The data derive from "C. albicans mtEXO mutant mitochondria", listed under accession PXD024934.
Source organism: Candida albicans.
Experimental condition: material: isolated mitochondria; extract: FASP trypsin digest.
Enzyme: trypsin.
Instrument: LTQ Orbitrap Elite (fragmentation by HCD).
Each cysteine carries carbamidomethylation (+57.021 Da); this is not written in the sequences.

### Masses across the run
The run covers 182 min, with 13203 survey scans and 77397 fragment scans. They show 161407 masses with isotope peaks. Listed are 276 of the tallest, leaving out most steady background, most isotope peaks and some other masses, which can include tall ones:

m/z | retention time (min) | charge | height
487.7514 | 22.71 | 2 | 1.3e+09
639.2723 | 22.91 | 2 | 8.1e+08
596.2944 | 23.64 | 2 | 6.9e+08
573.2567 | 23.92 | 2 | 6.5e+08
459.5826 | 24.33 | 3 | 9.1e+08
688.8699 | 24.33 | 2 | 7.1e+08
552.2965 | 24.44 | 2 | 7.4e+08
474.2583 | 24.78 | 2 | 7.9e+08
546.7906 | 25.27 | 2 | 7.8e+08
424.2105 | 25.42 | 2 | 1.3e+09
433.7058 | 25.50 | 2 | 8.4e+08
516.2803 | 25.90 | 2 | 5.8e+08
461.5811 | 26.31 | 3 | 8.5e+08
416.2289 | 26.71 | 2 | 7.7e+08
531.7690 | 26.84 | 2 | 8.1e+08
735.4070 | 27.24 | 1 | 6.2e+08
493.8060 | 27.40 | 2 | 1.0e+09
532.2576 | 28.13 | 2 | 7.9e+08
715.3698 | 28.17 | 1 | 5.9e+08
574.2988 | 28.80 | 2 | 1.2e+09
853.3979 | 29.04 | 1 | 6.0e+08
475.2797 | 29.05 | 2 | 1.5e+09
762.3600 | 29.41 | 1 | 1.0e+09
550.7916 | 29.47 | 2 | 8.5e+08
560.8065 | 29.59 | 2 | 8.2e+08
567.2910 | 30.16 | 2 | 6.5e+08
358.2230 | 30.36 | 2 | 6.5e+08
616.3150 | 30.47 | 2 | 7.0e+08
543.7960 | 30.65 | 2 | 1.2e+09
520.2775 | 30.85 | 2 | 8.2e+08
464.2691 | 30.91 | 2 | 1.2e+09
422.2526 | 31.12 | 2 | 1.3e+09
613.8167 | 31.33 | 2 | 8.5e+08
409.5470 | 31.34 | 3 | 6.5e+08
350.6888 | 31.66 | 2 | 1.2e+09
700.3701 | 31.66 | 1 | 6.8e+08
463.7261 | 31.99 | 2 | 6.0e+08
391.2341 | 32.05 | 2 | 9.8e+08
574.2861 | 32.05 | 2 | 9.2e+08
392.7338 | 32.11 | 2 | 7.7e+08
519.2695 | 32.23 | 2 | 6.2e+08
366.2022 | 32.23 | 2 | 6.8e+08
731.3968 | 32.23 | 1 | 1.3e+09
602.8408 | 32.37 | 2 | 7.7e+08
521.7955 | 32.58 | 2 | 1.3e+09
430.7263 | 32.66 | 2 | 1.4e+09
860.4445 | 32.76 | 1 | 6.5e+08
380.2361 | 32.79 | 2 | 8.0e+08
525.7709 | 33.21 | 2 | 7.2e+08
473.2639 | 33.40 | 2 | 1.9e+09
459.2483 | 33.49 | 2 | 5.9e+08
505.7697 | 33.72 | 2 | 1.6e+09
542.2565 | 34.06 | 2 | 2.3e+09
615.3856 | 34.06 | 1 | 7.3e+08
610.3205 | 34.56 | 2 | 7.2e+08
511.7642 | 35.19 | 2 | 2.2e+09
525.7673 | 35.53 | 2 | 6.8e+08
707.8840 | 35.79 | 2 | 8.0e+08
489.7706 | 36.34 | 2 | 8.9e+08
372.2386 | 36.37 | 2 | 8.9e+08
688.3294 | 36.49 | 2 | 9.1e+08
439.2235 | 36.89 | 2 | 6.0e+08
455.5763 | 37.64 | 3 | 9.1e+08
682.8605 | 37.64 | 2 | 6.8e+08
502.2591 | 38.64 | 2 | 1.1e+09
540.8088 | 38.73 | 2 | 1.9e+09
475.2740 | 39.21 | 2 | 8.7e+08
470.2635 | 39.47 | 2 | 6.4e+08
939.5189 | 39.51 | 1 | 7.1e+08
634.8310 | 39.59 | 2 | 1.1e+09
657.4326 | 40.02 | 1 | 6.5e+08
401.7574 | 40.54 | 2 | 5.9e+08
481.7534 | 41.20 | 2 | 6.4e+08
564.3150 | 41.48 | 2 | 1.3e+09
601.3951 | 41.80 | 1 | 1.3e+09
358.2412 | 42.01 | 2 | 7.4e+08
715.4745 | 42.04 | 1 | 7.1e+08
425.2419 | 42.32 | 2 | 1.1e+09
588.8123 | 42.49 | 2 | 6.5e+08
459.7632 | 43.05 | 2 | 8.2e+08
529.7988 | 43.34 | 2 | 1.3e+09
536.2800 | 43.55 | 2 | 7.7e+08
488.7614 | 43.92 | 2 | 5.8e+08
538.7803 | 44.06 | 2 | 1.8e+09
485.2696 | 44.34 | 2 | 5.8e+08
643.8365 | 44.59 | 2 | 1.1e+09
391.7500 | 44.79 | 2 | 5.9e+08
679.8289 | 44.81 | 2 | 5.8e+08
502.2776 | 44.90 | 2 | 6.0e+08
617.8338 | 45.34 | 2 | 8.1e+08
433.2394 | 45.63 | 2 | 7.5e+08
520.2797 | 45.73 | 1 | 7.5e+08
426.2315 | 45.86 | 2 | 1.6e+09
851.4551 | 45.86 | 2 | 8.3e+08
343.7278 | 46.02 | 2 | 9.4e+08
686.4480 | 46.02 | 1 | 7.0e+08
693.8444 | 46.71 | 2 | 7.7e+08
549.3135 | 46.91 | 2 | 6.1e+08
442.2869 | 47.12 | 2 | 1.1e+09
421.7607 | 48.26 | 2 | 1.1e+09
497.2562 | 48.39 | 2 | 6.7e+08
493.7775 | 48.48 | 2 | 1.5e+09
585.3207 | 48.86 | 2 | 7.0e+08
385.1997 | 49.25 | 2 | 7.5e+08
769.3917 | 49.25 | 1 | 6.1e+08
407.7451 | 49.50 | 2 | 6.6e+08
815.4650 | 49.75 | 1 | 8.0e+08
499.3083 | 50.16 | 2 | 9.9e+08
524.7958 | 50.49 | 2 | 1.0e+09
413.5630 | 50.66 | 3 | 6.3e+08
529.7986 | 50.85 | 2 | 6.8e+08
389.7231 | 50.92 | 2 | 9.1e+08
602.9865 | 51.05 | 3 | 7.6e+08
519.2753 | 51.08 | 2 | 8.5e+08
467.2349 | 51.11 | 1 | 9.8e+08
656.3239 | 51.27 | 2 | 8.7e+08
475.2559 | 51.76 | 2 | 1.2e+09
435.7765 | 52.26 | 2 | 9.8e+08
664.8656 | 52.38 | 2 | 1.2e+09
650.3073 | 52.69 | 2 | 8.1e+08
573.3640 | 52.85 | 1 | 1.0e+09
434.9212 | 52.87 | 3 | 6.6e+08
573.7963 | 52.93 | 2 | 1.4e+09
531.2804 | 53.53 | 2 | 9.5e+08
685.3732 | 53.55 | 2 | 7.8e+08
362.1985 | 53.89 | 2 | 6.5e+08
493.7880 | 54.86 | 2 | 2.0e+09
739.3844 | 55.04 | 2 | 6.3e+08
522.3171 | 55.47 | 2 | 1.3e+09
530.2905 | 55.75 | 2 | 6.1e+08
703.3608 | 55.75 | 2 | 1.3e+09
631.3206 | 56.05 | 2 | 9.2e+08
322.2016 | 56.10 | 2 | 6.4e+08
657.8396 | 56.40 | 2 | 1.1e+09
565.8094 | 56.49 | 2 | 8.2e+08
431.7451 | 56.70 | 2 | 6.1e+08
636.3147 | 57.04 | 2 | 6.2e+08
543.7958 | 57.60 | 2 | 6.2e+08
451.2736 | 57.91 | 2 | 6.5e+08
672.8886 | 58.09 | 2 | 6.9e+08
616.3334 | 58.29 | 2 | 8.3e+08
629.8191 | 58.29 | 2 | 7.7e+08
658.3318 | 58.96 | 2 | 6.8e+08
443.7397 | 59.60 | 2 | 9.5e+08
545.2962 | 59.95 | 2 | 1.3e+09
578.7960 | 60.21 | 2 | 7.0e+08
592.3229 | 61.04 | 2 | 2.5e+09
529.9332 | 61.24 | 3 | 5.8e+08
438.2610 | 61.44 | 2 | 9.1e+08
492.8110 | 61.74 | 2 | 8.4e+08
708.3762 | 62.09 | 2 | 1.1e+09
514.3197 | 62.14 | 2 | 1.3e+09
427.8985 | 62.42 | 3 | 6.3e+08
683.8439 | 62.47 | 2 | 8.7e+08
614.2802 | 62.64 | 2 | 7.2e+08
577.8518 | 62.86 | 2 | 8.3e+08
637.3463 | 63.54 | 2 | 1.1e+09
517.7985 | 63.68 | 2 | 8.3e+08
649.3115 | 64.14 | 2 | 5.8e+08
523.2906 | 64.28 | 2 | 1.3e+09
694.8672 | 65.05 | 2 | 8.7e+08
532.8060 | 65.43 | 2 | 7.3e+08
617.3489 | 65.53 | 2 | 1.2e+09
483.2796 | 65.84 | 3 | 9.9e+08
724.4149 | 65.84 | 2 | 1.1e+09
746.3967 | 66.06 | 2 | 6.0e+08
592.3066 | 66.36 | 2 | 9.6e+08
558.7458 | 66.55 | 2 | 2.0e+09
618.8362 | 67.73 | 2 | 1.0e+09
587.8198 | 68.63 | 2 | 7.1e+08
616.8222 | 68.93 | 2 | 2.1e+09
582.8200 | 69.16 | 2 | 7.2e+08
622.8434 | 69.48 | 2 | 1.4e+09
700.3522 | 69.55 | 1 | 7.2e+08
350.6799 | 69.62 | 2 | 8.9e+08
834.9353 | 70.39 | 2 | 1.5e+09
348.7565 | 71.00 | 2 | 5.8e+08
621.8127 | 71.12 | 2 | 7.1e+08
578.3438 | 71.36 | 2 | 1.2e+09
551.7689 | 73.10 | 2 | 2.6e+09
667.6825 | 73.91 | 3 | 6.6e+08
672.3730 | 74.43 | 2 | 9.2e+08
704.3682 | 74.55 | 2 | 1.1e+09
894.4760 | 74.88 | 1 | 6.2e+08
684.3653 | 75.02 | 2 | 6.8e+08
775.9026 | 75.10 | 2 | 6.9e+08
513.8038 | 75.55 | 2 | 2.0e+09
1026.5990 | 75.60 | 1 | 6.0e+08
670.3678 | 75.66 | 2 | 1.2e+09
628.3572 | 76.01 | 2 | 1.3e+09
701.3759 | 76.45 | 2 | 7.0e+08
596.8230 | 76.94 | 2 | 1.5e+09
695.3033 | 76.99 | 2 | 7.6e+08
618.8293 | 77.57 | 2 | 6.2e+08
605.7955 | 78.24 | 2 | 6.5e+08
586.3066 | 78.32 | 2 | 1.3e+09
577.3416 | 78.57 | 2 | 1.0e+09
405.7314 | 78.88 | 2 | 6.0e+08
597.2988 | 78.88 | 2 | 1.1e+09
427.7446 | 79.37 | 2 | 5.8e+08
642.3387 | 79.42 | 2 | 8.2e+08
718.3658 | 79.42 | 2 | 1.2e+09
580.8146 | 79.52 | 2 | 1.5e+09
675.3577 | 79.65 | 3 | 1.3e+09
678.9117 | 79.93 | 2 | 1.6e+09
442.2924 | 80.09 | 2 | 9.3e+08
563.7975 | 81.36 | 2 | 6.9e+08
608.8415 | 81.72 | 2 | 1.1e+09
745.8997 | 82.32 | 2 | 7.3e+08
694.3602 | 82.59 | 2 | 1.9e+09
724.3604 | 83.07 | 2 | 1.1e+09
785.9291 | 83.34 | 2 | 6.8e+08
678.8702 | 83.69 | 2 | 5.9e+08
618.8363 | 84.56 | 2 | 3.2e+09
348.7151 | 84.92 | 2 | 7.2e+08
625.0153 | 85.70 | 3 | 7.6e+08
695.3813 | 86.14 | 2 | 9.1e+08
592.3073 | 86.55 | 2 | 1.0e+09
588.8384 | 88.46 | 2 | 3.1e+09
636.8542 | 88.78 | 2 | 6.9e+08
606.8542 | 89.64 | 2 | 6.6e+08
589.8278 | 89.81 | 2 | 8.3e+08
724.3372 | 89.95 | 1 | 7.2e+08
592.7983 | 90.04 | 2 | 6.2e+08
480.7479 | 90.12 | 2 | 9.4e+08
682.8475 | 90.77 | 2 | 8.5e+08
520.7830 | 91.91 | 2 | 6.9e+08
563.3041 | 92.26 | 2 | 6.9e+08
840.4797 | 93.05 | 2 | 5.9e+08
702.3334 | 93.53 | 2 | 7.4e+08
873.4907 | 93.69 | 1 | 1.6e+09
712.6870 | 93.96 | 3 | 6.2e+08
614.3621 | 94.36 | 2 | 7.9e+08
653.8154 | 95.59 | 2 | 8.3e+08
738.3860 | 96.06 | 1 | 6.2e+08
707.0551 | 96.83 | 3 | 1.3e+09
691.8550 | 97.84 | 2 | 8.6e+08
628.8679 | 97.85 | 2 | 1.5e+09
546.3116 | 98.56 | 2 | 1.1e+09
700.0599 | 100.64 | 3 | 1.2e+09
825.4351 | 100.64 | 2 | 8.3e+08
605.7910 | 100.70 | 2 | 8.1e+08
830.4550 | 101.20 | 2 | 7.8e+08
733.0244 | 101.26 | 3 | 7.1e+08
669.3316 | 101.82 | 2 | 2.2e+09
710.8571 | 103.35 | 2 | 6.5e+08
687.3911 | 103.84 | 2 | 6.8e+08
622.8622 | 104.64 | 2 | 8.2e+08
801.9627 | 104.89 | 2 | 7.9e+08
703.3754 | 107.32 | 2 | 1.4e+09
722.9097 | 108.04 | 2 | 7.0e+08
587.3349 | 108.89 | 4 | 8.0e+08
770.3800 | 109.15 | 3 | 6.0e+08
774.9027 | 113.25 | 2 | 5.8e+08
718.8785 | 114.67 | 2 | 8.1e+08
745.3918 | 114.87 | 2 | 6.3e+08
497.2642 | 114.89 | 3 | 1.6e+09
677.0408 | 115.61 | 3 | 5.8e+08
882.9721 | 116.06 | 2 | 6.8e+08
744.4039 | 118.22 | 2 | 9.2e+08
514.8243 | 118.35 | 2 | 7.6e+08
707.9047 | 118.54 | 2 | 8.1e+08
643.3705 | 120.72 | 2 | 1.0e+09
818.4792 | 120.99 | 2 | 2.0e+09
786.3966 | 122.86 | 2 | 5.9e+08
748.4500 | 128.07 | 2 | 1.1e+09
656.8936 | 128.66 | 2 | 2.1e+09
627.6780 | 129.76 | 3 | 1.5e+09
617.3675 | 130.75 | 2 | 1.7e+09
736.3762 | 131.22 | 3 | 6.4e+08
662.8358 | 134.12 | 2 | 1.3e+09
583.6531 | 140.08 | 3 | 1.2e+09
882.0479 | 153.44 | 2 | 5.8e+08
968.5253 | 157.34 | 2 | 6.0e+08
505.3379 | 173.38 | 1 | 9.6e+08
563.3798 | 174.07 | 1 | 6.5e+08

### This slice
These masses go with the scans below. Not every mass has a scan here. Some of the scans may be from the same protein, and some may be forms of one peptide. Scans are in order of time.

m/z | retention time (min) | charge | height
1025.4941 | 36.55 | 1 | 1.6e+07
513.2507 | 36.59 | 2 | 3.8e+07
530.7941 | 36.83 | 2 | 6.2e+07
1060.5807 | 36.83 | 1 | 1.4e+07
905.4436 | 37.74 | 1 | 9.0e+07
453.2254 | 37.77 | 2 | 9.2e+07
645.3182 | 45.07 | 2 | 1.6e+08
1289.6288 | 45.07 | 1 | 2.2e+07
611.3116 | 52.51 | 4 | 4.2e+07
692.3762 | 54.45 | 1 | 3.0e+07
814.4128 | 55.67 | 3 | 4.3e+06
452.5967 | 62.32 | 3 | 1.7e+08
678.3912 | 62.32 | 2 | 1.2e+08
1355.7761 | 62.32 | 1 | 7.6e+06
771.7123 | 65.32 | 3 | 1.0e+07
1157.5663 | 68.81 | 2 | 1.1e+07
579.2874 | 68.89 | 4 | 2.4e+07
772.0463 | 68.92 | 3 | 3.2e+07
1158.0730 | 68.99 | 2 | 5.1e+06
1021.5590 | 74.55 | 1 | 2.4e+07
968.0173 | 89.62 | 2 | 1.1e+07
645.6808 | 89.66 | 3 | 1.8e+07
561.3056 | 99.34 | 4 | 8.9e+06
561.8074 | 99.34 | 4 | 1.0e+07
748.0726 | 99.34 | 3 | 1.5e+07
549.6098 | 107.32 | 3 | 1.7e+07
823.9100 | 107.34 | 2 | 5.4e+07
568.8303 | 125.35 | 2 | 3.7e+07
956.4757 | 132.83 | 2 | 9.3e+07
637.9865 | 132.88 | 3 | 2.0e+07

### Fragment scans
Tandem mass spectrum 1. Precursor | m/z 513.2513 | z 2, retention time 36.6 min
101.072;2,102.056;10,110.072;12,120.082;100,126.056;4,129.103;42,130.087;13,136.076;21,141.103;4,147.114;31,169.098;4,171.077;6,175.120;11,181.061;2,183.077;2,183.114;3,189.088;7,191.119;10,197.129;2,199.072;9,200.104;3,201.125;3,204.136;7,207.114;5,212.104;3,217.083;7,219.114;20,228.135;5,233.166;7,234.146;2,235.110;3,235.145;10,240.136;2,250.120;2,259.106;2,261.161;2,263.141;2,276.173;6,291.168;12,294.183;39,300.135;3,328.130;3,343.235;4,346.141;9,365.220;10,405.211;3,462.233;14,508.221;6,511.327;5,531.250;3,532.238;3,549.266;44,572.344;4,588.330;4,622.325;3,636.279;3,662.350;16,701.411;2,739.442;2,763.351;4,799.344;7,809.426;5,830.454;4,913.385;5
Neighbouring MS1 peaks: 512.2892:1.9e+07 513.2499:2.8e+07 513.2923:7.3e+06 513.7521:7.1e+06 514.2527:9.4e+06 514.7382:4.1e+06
Leading candidate: ESFLSGNSGK [very high, 99%]
Labelled peaks:
147.114	y1+
204.136	y2+
291.168	y3+
405.211	y4+
462.233	y5+
549.266	y6+
662.350	y7+
809.426	y8+
217.083	b2+
129.103	y1-H2O+
130.087	y1-NH3+
531.250	y6-H2O+
532.238	y6-NH3+
199.072	b2-H2O+
346.141	b3-H2O+
102.056	a1+
189.088	a2+
183.114	int(LS-H2O)
201.125	int(LS)
207.114	int(SF-CO)
233.166	int(FL-CO)
235.110	int(SF)
259.106	int(SGN)
261.161	int(FL)
120.082	imm. F

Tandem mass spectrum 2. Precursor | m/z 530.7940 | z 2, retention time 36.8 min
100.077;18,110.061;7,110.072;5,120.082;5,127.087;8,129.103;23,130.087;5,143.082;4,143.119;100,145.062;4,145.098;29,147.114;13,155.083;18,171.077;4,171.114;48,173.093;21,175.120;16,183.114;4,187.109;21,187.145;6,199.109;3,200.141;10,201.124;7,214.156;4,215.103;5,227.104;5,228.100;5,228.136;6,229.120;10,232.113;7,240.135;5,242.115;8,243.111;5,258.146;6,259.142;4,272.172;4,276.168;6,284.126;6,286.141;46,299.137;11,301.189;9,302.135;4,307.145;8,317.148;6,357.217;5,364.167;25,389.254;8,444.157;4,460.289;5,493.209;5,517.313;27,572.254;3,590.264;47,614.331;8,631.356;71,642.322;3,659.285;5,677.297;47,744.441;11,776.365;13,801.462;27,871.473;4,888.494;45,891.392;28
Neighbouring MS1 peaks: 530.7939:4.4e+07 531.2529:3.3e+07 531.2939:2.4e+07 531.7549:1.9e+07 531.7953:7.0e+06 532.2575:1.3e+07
Leading candidate: ATSGINGALTR [very high, 99%]
Labelled peaks:
175.120	y1+
276.168	y2+
389.254	y3+
460.289	y4+
517.313	y5+
631.356	y6+
744.441	y7+
801.462	y8+
888.494	y9+
173.093	b2+
317.148	b4+
259.142	y2-NH3+
614.331	y6-NH3+
871.473	y9-NH3+
155.083	b2-H2O+
242.115	b3-H2O+
299.137	b4-H2O+
145.098	a2+
240.135	int(SGI-H2O)
243.111	int(NGA)
258.146	int(SGI)
Likely also present: GLDVSPEGCK, charge 2, m/z 531.25; its peaks: y1+ 147.114, b2+ 171.114, b3+ 286.141, y2+ 307.145, y3+ 364.167, y4+ 493.209, y5+ 590.264, y6+ 677.297, y7+ 776.365, y8+ 891.392

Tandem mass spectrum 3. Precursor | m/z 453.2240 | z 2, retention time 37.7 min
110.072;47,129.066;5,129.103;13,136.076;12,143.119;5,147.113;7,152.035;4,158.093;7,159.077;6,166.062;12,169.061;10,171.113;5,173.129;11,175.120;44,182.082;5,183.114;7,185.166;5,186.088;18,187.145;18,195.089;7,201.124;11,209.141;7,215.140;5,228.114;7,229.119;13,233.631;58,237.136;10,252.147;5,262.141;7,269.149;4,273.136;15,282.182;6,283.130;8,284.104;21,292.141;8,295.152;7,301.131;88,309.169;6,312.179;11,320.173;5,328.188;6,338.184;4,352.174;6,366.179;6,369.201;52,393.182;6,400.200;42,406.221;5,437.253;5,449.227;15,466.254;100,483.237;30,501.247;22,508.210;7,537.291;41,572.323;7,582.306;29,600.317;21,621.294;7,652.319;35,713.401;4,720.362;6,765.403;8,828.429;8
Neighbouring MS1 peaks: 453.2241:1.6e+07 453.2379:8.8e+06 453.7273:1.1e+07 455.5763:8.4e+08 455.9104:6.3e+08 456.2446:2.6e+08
Leading candidate: GQVLDMDK [high, 90%]
Labelled peaks:
147.113	y1+
262.141	y2+
393.182	y3+
508.210	y4+
621.294	y5+
720.362	y6+
186.088	b2+
129.103	y1-H2O+
352.174	y6-NH3++
169.061	b2-NH3+
158.093	a2+

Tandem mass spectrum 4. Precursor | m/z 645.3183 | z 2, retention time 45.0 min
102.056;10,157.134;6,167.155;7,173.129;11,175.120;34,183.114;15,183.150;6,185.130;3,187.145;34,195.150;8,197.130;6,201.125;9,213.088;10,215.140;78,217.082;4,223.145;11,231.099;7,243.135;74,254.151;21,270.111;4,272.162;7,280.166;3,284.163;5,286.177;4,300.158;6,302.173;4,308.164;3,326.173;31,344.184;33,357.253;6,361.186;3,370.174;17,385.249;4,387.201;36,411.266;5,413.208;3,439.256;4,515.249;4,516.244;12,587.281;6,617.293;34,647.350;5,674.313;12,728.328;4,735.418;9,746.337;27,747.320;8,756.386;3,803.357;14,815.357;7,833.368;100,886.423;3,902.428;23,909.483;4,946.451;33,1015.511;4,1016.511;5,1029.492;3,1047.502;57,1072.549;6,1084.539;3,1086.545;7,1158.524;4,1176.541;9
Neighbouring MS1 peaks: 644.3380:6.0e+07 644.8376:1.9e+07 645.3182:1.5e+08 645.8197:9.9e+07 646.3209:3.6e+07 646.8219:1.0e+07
Leading candidate: LETLSETEPDR [very high, 99%]
Labelled peaks:
175.120	y1+
387.201	y3+
516.244	y4+
617.293	y5+
746.337	y6+
833.368	y7+
946.451	y8+
1047.502	y9+
1176.541	y10+
243.135	b2+
344.184	b3+
370.174	y3-NH3+
728.328	y6-H2O+
815.357	y7-H2O+
1029.492	y9-H2O+
515.249	y9-H2O++
1158.524	y10-H2O+
326.173	b3-H2O+
439.256	b4-H2O+
756.386	b7-H2O+
215.140	a2+
213.088	int(PD)
217.082	int(SE)
231.099	int(ET)
284.163	int(TLS-H2O)
302.173	int(TLS)
102.056	imm. E
Likely also present: VTAIVESPEGER, charge 2, m/z 643.84; its peaks: b2+ 201.125, b3+ 272.162, y3+ 361.186, b4+ 385.249, y5+ 587.281, y6+ 674.313, y7+ 803.357, y8+ 902.428, y9+ 1015.511, y10+ 1086.545

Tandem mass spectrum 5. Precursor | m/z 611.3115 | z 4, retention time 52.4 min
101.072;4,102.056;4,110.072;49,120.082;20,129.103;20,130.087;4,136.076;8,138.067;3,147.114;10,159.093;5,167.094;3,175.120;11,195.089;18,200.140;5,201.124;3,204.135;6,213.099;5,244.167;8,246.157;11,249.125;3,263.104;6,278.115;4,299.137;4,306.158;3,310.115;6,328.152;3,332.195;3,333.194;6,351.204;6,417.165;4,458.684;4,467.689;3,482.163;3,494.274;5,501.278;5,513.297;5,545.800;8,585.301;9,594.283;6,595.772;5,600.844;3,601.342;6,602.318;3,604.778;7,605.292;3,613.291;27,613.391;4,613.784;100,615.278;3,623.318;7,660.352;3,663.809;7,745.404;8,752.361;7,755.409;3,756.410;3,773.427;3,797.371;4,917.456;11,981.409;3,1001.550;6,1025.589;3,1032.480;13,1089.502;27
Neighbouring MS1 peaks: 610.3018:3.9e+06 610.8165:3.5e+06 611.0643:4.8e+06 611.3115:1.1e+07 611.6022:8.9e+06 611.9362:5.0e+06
Leading candidate: KYRPDIIDLPSTNGGHATGDGQK isolated at M+2 [moderate, 70%] / KYRPDIIDLPSTN[Deamidated]GGHATGDGQK isolated at M+1 [very low, 20%]
Labelled peaks for the first candidate:
147.114	y1+
332.195	y3+
605.292	y6+
615.278	y13++
663.809	y14++
660.352	b5+
773.427	b6+
1001.550	b8+
501.278	b8++
129.103	y1-H2O+
130.087	y1-NH3+
756.410	b6-NH3+
101.072	imm. Q
110.072	imm. H
136.076	imm. Y

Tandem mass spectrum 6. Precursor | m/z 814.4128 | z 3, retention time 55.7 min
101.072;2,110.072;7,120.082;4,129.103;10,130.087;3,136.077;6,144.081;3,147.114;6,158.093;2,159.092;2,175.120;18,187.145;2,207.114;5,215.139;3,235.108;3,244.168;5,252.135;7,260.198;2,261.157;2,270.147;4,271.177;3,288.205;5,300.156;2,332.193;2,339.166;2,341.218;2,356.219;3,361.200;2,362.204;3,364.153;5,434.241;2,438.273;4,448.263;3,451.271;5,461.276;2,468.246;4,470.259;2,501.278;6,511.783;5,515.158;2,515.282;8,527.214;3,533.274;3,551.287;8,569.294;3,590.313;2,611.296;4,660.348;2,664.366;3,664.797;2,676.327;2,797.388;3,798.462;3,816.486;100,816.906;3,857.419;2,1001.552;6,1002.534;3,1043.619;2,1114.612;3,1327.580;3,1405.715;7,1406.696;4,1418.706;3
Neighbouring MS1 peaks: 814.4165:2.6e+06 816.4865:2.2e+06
Leading candidate: KYRPDIIDLPSTN[Deamidated]GGHATGDGQK [low, 55%]
Labelled peaks:
147.114	y1+
332.193	y3+
676.327	y7+
1327.580	y14+
448.263	b3+
660.348	b5+
1001.552	b8+
501.278	b8++
1114.612	b9+
129.103	y1-H2O+
130.087	y1-NH3+
101.072	imm. Q
110.072	imm. H
136.077	imm. Y

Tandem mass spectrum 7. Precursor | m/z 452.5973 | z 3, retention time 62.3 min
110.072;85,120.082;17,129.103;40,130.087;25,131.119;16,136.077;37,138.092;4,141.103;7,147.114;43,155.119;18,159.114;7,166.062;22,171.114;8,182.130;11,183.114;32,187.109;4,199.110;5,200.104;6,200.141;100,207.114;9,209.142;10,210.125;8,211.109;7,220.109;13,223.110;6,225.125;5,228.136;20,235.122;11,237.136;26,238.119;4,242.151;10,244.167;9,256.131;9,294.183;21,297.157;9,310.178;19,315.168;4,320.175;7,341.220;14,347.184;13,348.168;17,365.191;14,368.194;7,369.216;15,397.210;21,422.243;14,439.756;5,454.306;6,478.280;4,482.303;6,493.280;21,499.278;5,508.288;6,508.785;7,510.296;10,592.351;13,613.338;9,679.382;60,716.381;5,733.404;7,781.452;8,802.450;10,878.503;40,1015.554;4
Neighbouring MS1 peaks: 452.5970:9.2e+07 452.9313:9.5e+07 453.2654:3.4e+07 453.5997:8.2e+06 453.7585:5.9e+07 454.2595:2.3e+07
Leading candidate: IQVHPTGLISYK [very high, 99%]
Labelled peaks:
147.114	y1+
310.178	y2+
397.210	y3+
199.110	y3++
510.296	y4+
781.452	y7+
878.503	y8+
439.756	y8++
508.288	y9++
242.151	b2+
341.220	b3+
478.280	b4+
733.404	b7+
129.103	y1-H2O+
130.087	y1-NH3+
499.278	y9-H2O++
613.338	y11-NH3++
225.125	b2-NH3+
716.381	b7-NH3+
238.119	int(PTG-H2O)
256.131	int(PTG)
369.216	int(PTGL)
482.303	int(PTGLI)
110.072	imm. H
136.077	imm. Y
508.785	y9++ isotope

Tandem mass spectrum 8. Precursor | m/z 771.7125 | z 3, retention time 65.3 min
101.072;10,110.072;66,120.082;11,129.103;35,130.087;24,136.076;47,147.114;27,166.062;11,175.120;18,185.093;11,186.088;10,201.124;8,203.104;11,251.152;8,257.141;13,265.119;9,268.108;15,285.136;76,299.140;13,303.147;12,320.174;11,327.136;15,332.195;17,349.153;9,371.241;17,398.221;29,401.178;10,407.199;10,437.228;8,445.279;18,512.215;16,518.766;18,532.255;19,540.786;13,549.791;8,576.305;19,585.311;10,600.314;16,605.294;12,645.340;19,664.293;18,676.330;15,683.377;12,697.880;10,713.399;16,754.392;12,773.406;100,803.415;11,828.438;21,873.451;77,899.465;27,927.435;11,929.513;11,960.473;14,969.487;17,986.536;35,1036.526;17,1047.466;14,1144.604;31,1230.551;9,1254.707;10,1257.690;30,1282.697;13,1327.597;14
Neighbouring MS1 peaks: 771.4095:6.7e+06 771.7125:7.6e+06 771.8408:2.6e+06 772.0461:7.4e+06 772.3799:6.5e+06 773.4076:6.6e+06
Leading candidate: YRPDIIDLPSTN[Deamidated]GGHATGDGQK [high, 95%]
Labelled peaks:
147.114	y1+
332.195	y3+
605.294	y6+
303.147	y6++
676.330	y7+
407.199	y8++
927.435	y10+
1230.551	y13+
1327.597	y14+
320.174	b2+
532.255	b4+
645.340	b5+
873.451	b7+
437.228	b7++
986.536	b8+
129.103	y1-H2O+
130.087	y1-NH3+
101.072	imm. Q
110.072	imm. H
136.076	imm. Y

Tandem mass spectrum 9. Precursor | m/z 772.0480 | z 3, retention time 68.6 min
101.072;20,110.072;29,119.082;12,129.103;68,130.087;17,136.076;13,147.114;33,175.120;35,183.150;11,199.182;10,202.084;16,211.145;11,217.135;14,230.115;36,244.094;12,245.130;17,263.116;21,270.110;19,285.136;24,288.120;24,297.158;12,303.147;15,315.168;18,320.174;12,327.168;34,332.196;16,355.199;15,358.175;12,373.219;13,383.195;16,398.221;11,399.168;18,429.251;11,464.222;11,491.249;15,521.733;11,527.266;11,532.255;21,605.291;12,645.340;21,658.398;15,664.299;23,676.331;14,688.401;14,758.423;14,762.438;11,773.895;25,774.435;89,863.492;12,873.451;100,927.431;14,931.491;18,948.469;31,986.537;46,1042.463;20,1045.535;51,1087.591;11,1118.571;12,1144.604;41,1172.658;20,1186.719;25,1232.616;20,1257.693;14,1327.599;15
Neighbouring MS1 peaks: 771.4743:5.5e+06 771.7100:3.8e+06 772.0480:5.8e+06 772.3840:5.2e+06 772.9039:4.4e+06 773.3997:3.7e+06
Leading candidate: YRPDIIDLPSTN[Deamidated]GGHATGDGQK isolated at M+1 [high, 90%]
Labelled peaks:
147.114	y1+
332.196	y3+
605.291	y6+
303.147	y6++
676.331	y7+
927.431	y10+
464.222	y10++
1042.463	y11+
521.733	y11++
1327.599	y14+
664.299	y14++
320.174	b2+
532.255	b4+
645.340	b5+
758.423	b6+
873.451	b7+
986.537	b8+
129.103	y1-H2O+
130.087	y1-NH3+
315.168	y3-NH3+
230.115	int(ATG)
101.072	imm. Q
110.072	imm. H
136.076	imm. Y

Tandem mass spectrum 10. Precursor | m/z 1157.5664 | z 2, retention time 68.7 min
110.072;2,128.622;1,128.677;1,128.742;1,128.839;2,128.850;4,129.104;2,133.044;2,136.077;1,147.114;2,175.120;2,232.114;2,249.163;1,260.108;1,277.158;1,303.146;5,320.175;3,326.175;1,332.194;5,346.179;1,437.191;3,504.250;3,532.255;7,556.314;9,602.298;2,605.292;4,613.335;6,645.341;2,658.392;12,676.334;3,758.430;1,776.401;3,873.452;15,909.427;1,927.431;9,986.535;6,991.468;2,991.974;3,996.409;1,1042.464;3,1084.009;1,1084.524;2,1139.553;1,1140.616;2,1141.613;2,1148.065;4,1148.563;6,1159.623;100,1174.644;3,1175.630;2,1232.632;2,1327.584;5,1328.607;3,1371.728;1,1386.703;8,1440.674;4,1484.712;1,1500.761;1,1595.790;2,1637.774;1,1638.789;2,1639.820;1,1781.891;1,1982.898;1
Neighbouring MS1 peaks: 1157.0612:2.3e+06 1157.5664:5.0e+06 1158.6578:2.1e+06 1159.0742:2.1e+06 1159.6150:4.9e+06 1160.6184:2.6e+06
Leading candidate: YRPDIIDLPSTN[Deamidated]GGHATGDGQK isolated at M+1 [high, 90%]
Labelled peaks:
147.114	y1+
332.194	y3+
504.250	y5+
605.292	y6+
676.334	y7+
927.431	y10+
1042.464	y11+
1327.584	y14+
1440.674	y15+
1781.891	y18+
320.175	b2+
532.255	b4+
645.341	b5+
758.430	b6+
873.452	b7+
986.535	b8+
1386.703	b12+
1500.761	b14+
1637.774	b15+
991.468	b19++
1084.009	b21++
129.104	y1-H2O+
909.427	y10-H2O+
303.146	b2-NH3+
1148.065	precursor-H2O++
1148.563	precursor-NH3++
326.175	int(PDI)
110.072	imm. H
136.077	imm. Y
991.974	b19++ isotope
1638.789	b15+ isotope

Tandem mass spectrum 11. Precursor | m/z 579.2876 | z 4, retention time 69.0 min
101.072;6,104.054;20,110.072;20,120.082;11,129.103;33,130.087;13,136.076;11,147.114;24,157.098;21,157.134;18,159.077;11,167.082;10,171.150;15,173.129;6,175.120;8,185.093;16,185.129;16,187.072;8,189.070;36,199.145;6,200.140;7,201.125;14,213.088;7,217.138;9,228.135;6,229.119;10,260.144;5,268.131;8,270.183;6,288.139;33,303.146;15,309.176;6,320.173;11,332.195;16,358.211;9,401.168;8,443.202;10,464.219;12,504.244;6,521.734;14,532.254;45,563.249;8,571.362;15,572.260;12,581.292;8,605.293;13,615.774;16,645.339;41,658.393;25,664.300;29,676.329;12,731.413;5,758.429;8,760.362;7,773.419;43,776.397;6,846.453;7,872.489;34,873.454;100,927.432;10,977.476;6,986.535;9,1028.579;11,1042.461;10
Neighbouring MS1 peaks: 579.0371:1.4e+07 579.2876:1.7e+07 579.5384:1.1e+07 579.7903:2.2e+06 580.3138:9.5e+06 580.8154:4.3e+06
Leading candidate: YRPDIIDLPSTN[Deamidated]GGHATGDGQK isolated at M+1 [high, 90%]
Labelled peaks:
147.114	y1+
332.195	y3+
504.244	y5+
605.293	y6+
303.146	y6++
676.329	y7+
927.432	y10+
464.219	y10++
1042.461	y11+
521.734	y11++
572.260	y12++
615.774	y13++
664.300	y14++
443.202	y14+++
320.173	b2+
532.254	b4+
645.339	b5+
758.429	b6+
873.454	b7+
986.535	b8+
129.103	y1-H2O+
130.087	y1-NH3+
563.249	y12-H2O++
157.098	int(PS-CO)
159.077	int(TG)
167.082	int(PS-H2O)
185.093	int(PS)
201.125	int(DI-CO)
213.088	int(PD)
229.119	int(DI)
401.168	int(PSTN[Deamidated])
101.072	imm. Q
110.072	imm. H
136.076	imm. Y

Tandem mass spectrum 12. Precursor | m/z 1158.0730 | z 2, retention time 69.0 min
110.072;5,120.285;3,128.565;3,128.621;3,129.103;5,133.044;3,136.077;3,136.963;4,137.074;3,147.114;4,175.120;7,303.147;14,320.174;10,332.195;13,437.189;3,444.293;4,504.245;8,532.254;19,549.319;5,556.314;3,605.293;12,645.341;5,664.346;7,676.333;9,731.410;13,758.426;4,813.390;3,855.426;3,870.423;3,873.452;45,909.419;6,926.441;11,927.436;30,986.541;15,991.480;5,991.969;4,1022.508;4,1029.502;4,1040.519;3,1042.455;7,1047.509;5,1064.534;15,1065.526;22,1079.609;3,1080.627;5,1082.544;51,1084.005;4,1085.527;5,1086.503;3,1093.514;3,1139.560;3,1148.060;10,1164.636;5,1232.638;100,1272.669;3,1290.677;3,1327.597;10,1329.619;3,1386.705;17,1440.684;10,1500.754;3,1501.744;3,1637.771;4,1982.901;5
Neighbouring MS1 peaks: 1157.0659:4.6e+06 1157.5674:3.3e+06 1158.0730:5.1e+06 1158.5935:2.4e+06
Leading candidate: YRPDIIDLPSTN[Deamidated]GGHATGDGQK isolated at M+2 [high, 90%]
Labelled peaks:
147.114	y1+
332.195	y3+
504.245	y5+
605.293	y6+
676.333	y7+
813.390	y8+
870.423	y9+
927.436	y10+
1042.455	y11+
1327.597	y14+
1440.684	y15+
320.174	b2+
532.254	b4+
645.341	b5+
758.426	b6+
873.452	b7+
986.541	b8+
1386.705	b12+
1500.754	b14+
991.480	b19++
1084.005	b21++
129.103	y1-H2O+
909.419	y10-H2O+
303.147	b2-NH3+
1148.060	precursor-H2O++
110.072	imm. H
136.077	imm. Y

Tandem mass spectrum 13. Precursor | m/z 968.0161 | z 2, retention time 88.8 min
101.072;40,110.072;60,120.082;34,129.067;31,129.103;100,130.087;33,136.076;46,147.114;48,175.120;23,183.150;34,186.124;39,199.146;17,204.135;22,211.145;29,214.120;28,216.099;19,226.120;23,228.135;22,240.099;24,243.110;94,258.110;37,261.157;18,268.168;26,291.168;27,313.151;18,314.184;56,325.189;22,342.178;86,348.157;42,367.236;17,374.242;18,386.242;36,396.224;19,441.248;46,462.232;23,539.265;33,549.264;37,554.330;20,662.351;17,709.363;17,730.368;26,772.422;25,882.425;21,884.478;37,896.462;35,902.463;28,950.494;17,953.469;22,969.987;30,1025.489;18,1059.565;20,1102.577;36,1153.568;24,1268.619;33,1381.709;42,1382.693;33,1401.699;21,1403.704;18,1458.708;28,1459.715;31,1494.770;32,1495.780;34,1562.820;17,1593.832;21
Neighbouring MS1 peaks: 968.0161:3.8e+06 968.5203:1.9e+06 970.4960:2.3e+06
Against scan 1, this peptide measures about 909.53 Da heavier. The peaks in common include scan 1's y1+, y2+, y3+, y5+, y6+ and y7+.
Leading candidate: GANVVLLDKESFLSGNSGK [very high, 99%]
Labelled peaks:
147.114	y1+
204.135	y2+
291.168	y3+
462.232	y5+
549.264	y6+
662.351	y7+
896.462	y9+
1025.489	y10+
1268.619	y12+
1381.709	y13+
1494.770	y14+
129.067	b2+
243.110	b3+
342.178	b4+
441.248	b5+
554.330	b6+
129.103	y1-H2O+
130.087	y1-NH3+
186.124	y2-H2O+
101.072	a2+
314.184	a4+
120.082	imm. F
1495.780	y14+ isotope

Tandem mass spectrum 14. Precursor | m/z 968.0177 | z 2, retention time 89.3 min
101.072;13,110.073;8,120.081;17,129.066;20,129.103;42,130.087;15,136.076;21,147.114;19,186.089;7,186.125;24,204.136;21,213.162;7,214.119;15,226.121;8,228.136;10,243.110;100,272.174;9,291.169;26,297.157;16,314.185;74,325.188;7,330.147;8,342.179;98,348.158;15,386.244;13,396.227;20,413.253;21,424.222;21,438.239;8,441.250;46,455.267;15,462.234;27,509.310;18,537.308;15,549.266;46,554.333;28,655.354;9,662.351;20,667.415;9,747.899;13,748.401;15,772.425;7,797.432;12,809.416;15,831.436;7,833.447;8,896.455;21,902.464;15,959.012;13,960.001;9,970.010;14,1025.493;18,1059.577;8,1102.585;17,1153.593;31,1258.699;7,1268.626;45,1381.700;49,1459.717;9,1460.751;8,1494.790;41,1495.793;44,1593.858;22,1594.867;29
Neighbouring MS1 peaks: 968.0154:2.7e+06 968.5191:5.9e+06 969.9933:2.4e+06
Same precursor as scan 13. Shared peaks include scan 13's y5+, y6+, y7+, y9+, y10+, y12+, y13+ and y14+.
Leading candidate: GANVVLLDKESFLSGNSGK [very high, 99%]
Labelled peaks:
147.114	y1+
204.136	y2+
291.169	y3+
462.234	y5+
549.266	y6+
662.351	y7+
809.416	y8+
896.455	y9+
1025.493	y10+
1153.593	y11+
1268.626	y12+
1381.700	y13+
1494.790	y14+
747.899	y14++
1593.858	y15+
797.432	y15++
129.066	b2+
243.110	b3+
342.179	b4+
441.250	b5+
554.333	b6+
667.415	b7+
129.103	y1-H2O+
130.087	y1-NH3+
186.125	y2-H2O+
424.222	b5-NH3+
537.308	b6-NH3+
101.072	a2+
314.185	a4+
413.253	a5+
959.012	precursor-H2O++
186.089	int(AN)
213.162	int(VL)
214.119	int(NV)
120.081	imm. F
748.401	y14++ isotope
1495.793	y14+ isotope
1594.867	y15+ isotope

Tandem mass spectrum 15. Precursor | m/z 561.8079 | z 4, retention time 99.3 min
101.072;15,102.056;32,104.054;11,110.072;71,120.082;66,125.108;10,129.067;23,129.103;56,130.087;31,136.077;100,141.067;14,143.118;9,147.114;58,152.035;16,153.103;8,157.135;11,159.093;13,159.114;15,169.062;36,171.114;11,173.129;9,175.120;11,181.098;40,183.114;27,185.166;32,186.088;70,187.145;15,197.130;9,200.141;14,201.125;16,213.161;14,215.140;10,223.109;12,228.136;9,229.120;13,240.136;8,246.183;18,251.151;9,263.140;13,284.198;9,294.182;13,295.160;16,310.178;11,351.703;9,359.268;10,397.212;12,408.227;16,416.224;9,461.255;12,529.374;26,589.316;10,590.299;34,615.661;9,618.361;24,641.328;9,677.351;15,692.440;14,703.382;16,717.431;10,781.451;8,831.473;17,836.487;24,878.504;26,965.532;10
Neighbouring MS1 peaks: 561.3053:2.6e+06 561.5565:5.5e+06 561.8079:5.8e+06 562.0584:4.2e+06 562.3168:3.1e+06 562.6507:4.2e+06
Leading candidate: GQVLDMDKIQVHPTGLISYK isolated at M+2 [high, 90%]
Labelled peaks:
147.114	y1+
310.178	y2+
397.212	y3+
781.451	y7+
878.504	y8+
615.661	y16+++
186.088	b2+
129.103	y1-H2O+
130.087	y1-NH3+
169.062	b2-NH3+
284.198	int(GLI)
101.072	imm. Q
104.054	imm. M
110.072	imm. H
136.077	imm. Y

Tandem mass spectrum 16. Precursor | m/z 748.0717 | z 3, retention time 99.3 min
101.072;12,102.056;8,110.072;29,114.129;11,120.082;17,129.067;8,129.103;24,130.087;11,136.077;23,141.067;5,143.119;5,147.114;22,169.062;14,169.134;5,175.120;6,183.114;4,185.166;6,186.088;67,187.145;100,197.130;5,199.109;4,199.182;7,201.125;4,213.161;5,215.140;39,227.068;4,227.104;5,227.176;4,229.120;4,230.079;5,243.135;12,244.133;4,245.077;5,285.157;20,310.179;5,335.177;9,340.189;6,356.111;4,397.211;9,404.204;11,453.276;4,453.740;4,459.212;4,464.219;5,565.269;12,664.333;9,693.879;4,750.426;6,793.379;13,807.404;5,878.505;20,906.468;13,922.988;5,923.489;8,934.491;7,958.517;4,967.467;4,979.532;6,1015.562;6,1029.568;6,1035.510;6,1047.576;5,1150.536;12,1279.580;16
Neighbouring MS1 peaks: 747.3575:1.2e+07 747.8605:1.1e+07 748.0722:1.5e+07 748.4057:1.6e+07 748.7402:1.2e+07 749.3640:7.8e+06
Against scan 7, the neutral mass is about 886.42 Da heavier. Recurring here: that scan's y1+, y2+, y3+, y3++ and y8+.
Leading candidate: GQVLDMDKIQVHPTGLISYK [high, 90%]
Labelled peaks:
147.114	y1+
310.179	y2+
397.211	y3+
199.109	y3++
878.505	y8+
1015.562	y9+
922.988	y16++
979.532	y17++
186.088	b2+
285.157	b3+
129.103	y1-H2O+
130.087	y1-NH3+
169.062	b2-NH3+
101.072	imm. Q
110.072	imm. H
136.077	imm. Y
923.489	y16++ isotope
Likely also present: TLEDELEVTEGMK, charge 2, m/z 747.36; its peaks: b2+ 215.140, y3+ 335.177, b4+ 459.212, y4+ 464.219, y5+ 565.269, y6+ 664.333, y7+ 793.379, y8+ 906.468, y9+ 1035.510, y10+ 1150.536, y11+ 1279.580

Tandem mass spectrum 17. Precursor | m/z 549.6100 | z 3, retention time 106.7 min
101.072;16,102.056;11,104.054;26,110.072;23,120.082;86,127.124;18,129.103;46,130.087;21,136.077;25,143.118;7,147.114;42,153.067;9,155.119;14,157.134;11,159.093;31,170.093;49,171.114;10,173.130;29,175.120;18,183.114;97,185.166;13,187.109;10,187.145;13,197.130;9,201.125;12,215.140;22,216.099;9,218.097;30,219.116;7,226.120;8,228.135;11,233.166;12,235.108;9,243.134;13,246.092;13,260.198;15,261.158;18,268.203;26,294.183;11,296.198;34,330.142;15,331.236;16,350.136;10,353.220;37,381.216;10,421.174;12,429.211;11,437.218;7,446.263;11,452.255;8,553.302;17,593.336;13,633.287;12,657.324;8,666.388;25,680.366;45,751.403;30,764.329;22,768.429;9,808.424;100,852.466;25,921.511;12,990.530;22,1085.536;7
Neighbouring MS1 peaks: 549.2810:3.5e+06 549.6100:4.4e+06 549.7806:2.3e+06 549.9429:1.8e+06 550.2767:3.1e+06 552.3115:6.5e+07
Leading candidate: NSQVIDLIMEQDNK [high, 90%]
Labelled peaks:
147.114	y1+
261.158	y2+
633.287	y5+
764.329	y6+
330.142	b3+
429.211	b4+
657.324	b6+
129.103	y1-H2O+
130.087	y1-NH3+
101.072	imm. Q
102.056	imm. E
104.054	imm. M

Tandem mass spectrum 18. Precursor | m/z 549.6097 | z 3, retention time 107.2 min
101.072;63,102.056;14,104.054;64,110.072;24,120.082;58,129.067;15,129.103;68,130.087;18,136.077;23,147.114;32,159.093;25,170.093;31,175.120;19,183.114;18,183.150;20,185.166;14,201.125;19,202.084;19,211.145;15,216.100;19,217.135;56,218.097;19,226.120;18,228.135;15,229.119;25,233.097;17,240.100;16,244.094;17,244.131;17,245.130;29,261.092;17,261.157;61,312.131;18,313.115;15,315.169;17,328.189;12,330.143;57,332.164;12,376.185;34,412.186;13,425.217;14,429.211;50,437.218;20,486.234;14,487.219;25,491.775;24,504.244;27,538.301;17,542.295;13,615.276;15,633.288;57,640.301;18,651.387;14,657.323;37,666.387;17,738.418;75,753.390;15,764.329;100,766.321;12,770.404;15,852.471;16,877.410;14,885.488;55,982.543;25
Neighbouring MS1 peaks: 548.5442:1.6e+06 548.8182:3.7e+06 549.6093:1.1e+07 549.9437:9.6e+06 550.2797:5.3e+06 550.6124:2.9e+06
The same precursor as scan 17. Recurring here: scan 17's b3+, b4+, b6+, y1+, y2+, y5+ and y6+.
Leading candidate: NSQVIDLIMEQDNK [very high, 99%]
Labelled peaks:
147.114	y1+
261.157	y2+
376.185	y3+
504.244	y4+
633.288	y5+
764.329	y6+
877.410	y7+
202.084	b2+
330.143	b3+
429.211	b4+
542.295	b5+
657.323	b6+
770.404	b7+
129.103	y1-H2O+
130.087	y1-NH3+
244.131	y2-NH3+
486.234	y4-H2O+
487.219	y4-NH3+
615.276	y5-H2O+
312.131	b3-H2O+
313.115	b3-NH3+
412.186	b4-NH3+
640.301	b6-NH3+
201.125	int(ID-CO)
216.100	int(SQ)
228.135	int(QV)
229.119	int(ID)
233.097	int(ME-CO)
244.094	int(QD)
261.092	int(ME)
315.169	int(SQV)
328.189	int(VID)
101.072	imm. Q
102.056	imm. E
104.054	imm. M

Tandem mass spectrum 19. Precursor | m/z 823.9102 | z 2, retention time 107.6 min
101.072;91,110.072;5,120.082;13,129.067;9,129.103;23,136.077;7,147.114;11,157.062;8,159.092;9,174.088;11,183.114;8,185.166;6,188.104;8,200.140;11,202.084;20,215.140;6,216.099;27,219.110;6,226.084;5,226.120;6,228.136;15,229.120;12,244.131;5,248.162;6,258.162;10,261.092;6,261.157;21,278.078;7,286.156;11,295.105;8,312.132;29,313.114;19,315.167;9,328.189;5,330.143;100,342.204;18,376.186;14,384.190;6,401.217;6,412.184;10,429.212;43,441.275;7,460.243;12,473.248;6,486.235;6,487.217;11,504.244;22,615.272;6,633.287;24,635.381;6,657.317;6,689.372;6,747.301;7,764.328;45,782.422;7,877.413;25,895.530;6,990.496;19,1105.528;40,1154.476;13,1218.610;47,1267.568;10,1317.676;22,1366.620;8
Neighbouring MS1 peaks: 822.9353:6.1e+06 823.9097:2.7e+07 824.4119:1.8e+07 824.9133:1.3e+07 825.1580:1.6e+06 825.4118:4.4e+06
Same neutral mass as scan 18, in a different charge state and at about the same time. The peaks in common include that scan's b6+, y1+, y2+, y3+, y4+, y5+, y6+ and y7+.
Leading candidate: NSQVIDLIMEQDNK [very high, 99%]
Labelled peaks:
147.114	y1+
261.157	y2+
376.186	y3+
504.244	y4+
633.287	y5+
764.328	y6+
877.413	y7+
990.496	y8+
1105.528	y9+
1218.610	y10+
1317.676	y11+
202.084	b2+
330.143	b3+
429.212	b4+
657.317	b6+
129.103	y1-H2O+
244.131	y2-NH3+
486.235	y4-H2O+
487.217	y4-NH3+
615.272	y5-H2O+
747.301	y6-NH3+
312.132	b3-H2O+
313.114	b3-NH3+
412.184	b4-NH3+
174.088	a2+
401.217	a4+
188.104	int(SQ-CO)
200.140	int(QV-CO)
216.099	int(SQ)
228.136	int(QV)
229.120	int(ID)
261.092	int(ME)
315.167	int(SQV)
328.189	int(VID)
342.204	int(IDL)
441.275	int(VIDL)
473.248	int(DLIM)
101.072	imm. Q

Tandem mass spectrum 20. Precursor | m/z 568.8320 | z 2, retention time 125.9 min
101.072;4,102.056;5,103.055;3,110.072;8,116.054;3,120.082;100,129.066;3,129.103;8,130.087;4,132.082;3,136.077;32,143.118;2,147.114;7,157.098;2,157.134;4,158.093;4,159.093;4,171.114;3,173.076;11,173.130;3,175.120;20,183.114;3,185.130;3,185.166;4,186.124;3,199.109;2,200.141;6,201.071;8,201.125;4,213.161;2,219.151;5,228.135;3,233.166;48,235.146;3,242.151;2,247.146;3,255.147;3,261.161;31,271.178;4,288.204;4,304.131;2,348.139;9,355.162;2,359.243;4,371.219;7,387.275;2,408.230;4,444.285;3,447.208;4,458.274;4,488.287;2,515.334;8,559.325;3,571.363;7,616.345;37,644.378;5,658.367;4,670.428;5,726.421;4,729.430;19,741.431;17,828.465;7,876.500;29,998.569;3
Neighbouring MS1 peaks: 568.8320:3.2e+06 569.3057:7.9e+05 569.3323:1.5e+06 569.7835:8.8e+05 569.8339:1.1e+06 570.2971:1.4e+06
Leading candidate: FLFLGAEALR [very high, 99%]
Labelled peaks:
175.120	y1+
288.204	y2+
359.243	y3+
488.287	y4+
559.325	y5+
616.345	y6+
729.430	y7+
876.500	y8+
261.161	b2+
408.230	b3+
158.093	y1-NH3+
271.178	y2-NH3+
233.166	a2+
101.072	int(GA-CO)
129.066	int(GA)
143.118	int(LG-CO)
157.134	int(AL-CO)
171.114	int(LG)
185.130	int(AL)
242.151	int(LGA)
102.056	imm. E
120.082	imm. F

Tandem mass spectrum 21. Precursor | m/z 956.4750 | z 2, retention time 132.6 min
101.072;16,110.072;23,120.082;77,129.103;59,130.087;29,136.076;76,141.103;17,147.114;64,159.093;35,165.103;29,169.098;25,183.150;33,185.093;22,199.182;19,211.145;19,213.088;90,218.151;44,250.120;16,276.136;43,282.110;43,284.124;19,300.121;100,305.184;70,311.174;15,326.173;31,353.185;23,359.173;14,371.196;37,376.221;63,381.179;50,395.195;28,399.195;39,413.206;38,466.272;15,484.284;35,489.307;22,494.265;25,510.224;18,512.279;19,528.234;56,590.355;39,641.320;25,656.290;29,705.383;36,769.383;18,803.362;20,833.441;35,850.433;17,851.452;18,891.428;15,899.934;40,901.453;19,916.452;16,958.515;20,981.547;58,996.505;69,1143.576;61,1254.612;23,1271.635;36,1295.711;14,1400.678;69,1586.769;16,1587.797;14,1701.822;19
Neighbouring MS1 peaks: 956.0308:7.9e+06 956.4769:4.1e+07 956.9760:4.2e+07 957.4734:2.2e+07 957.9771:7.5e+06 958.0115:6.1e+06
Leading candidate: IPDSVEQFYQDTLASAK [very high, 99%]
Labelled peaks:
147.114	y1+
218.151	y2+
305.184	y3+
376.221	y4+
489.307	y5+
590.355	y6+
705.383	y7+
833.441	y8+
996.505	y9+
1143.576	y10+
1271.635	y11+
1400.678	y12+
1586.769	y14+
1701.822	y15+
899.934	y16++
211.145	b2+
326.173	b3+
413.206	b4+
512.279	b5+
641.320	b6+
769.383	b7+
916.452	b8+
129.103	y1-H2O+
130.087	y1-NH3+
1254.612	y11-NH3+
891.428	y16-NH3++
395.195	b4-H2O+
494.265	b5-H2O+
183.150	a2+
185.093	int(PD-CO)
213.088	int(PD)
276.136	int(QF)
282.110	int(PDS-H2O)
300.121	int(PDS)
528.234	int(PDSVE)
656.290	int(PDSVEQ)
101.072	imm. Q
120.082	imm. F
136.076	imm. Y

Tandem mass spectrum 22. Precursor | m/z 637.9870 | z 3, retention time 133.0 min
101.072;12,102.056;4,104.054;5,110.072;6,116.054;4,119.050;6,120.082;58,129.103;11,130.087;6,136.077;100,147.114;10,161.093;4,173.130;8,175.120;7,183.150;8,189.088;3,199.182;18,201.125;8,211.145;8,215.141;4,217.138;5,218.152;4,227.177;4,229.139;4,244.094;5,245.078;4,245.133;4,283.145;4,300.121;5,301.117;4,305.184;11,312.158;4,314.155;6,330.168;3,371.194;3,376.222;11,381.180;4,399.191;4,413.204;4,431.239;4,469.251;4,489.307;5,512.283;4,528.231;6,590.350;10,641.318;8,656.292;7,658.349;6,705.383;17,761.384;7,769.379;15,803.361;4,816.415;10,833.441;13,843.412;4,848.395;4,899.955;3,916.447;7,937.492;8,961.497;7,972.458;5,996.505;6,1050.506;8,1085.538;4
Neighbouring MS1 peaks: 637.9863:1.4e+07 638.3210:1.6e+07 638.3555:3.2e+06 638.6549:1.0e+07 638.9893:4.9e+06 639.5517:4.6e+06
Same neutral mass as scan 21, at another charge and at about the same time. Recurring here: scan 21's y2+, y3+, y4+, y5+, y6+, y7+, y8+ and y9+.
Leading candidate: IPDSVEQFYQDTLASAK [very high, 99%]
Labelled peaks:
147.114	y1+
218.152	y2+
305.184	y3+
376.222	y4+
489.307	y5+
590.350	y6+
705.383	y7+
833.441	y8+
996.505	y9+
211.145	b2+
413.204	b4+
641.318	b6+
769.379	b7+
916.447	b8+
129.103	y1-H2O+
130.087	y1-NH3+
201.125	y2-NH3+
816.415	y8-NH3+
183.150	a2+
215.141	int(TL)
244.094	int(QD)
300.121	int(PDS)
312.158	int(DTL-H2O)
330.168	int(DTL)
399.191	int(PDSV)
528.231	int(PDSVE)
656.292	int(PDSVEQ)
101.072	imm. Q
102.056	imm. E
120.082	imm. F
136.077	imm. Y

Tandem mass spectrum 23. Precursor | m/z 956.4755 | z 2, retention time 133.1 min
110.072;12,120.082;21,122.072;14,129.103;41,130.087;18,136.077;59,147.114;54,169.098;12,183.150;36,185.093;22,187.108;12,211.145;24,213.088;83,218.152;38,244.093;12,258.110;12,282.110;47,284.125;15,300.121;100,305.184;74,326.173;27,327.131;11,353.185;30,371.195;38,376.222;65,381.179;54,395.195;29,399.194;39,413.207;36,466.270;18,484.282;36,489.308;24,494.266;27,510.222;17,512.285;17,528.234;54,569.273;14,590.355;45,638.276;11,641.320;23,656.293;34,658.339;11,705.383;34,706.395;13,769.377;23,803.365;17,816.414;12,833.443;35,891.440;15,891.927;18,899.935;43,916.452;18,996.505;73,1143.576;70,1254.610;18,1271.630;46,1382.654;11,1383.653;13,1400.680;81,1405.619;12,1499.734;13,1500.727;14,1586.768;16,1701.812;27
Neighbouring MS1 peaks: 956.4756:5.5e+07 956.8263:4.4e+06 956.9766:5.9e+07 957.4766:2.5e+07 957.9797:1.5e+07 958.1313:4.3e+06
Same precursor as scan 21. Shared peaks include that scan's y8+, y9+, y10+, y11+, y12+, y14+, y15+ and y16++.
Leading candidate: IPDSVEQFYQDTLASAK [very high, 99%]
Labelled peaks:
147.114	y1+
218.152	y2+
305.184	y3+
376.222	y4+
489.308	y5+
590.355	y6+
705.383	y7+
833.443	y8+
996.505	y9+
1143.576	y10+
1271.630	y11+
1400.680	y12+
1586.768	y14+
1701.812	y15+
899.935	y16++
211.145	b2+
326.173	b3+
413.207	b4+
641.320	b6+
769.377	b7+
916.452	b8+
129.103	y1-H2O+
130.087	y1-NH3+
816.414	y8-NH3+
1254.610	y11-NH3+
1383.653	y12-NH3+
395.195	b4-H2O+
494.266	b5-H2O+
183.150	a2+
169.098	int(SV-H2O)
185.093	int(PD-CO)
187.108	int(SV)
213.088	int(PD)
244.093	int(QD)
258.110	int(EQ)
282.110	int(PDS-H2O)
300.121	int(PDS)
528.234	int(PDSVE)
656.293	int(PDSVEQ)
120.082	imm. F
136.077	imm. Y

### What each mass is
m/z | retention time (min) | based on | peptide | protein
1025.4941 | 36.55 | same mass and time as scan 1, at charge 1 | ESFLSGNSGK | OSM2
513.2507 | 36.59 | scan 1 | ESFLSGNSGK | OSM2
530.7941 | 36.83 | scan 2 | ATSGINGALTR | OSM2
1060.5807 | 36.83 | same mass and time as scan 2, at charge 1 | ATSGINGALTR | OSM2
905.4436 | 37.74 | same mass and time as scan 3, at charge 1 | GQVLDMDK | OSM2
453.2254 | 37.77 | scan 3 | GQVLDMDK | OSM2
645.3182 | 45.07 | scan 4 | LETLSETEPDR | OSM2
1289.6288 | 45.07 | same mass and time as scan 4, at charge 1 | LETLSETEPDR | OSM2
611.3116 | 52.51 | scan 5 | KYRPDIIDLPSTNGGHATGDGQK isolated at M+2 (uncertain) | OSM2
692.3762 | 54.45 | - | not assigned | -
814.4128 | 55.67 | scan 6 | KYRPDIIDLPSTN[Deamidated]GGHATGDGQK (uncertain) | OSM2, if the peptide is right
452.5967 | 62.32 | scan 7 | IQVHPTGLISYK | OSM2
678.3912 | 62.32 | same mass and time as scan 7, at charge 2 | IQVHPTGLISYK | OSM2
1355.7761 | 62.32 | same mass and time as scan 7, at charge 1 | IQVHPTGLISYK | OSM2
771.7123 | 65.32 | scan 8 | YRPDIIDLPSTN[Deamidated]GGHATGDGQK | OSM2
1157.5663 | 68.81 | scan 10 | YRPDIIDLPSTN[Deamidated]GGHATGDGQK isolated at M+1 | OSM2
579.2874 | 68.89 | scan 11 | YRPDIIDLPSTN[Deamidated]GGHATGDGQK isolated at M+1 | OSM2
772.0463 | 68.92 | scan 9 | YRPDIIDLPSTN[Deamidated]GGHATGDGQK isolated at M+1 | OSM2
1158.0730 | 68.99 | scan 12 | YRPDIIDLPSTN[Deamidated]GGHATGDGQK isolated at M+2 | OSM2
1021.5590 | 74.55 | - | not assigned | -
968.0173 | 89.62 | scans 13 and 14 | GANVVLLDKESFLSGNSGK | OSM2
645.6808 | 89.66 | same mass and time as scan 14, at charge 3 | GANVVLLDKESFLSGNSGK | OSM2
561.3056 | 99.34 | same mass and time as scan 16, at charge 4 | GQVLDMDKIQVHPTGLISYK | OSM2
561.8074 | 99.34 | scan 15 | GQVLDMDKIQVHPTGLISYK isolated at M+2 | OSM2
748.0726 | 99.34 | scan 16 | GQVLDMDKIQVHPTGLISYK | OSM2
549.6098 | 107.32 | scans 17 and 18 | NSQVIDLIMEQDNK | OSM2
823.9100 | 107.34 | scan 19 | NSQVIDLIMEQDNK | OSM2
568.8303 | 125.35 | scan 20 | FLFLGAEALR | OSM2
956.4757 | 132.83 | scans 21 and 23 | IPDSVEQFYQDTLASAK | OSM2
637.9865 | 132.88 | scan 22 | IPDSVEQFYQDTLASAK | OSM2

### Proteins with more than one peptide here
- Scans 1, 2, 3, 4, 5, 7, 8, 9, 10, 11, 12, 13, 14, 15, 16, 17, 18, 19, 20, 21, 22 and 23: 12 peptides of Fumarate reductase (OSM2, Q5AKX2). These scans cover residues 31-60, 67-83, 148-158, 164-177, 217-239, 246-265 and 278-287 of its 648 residues. Scan 6 may belong here too.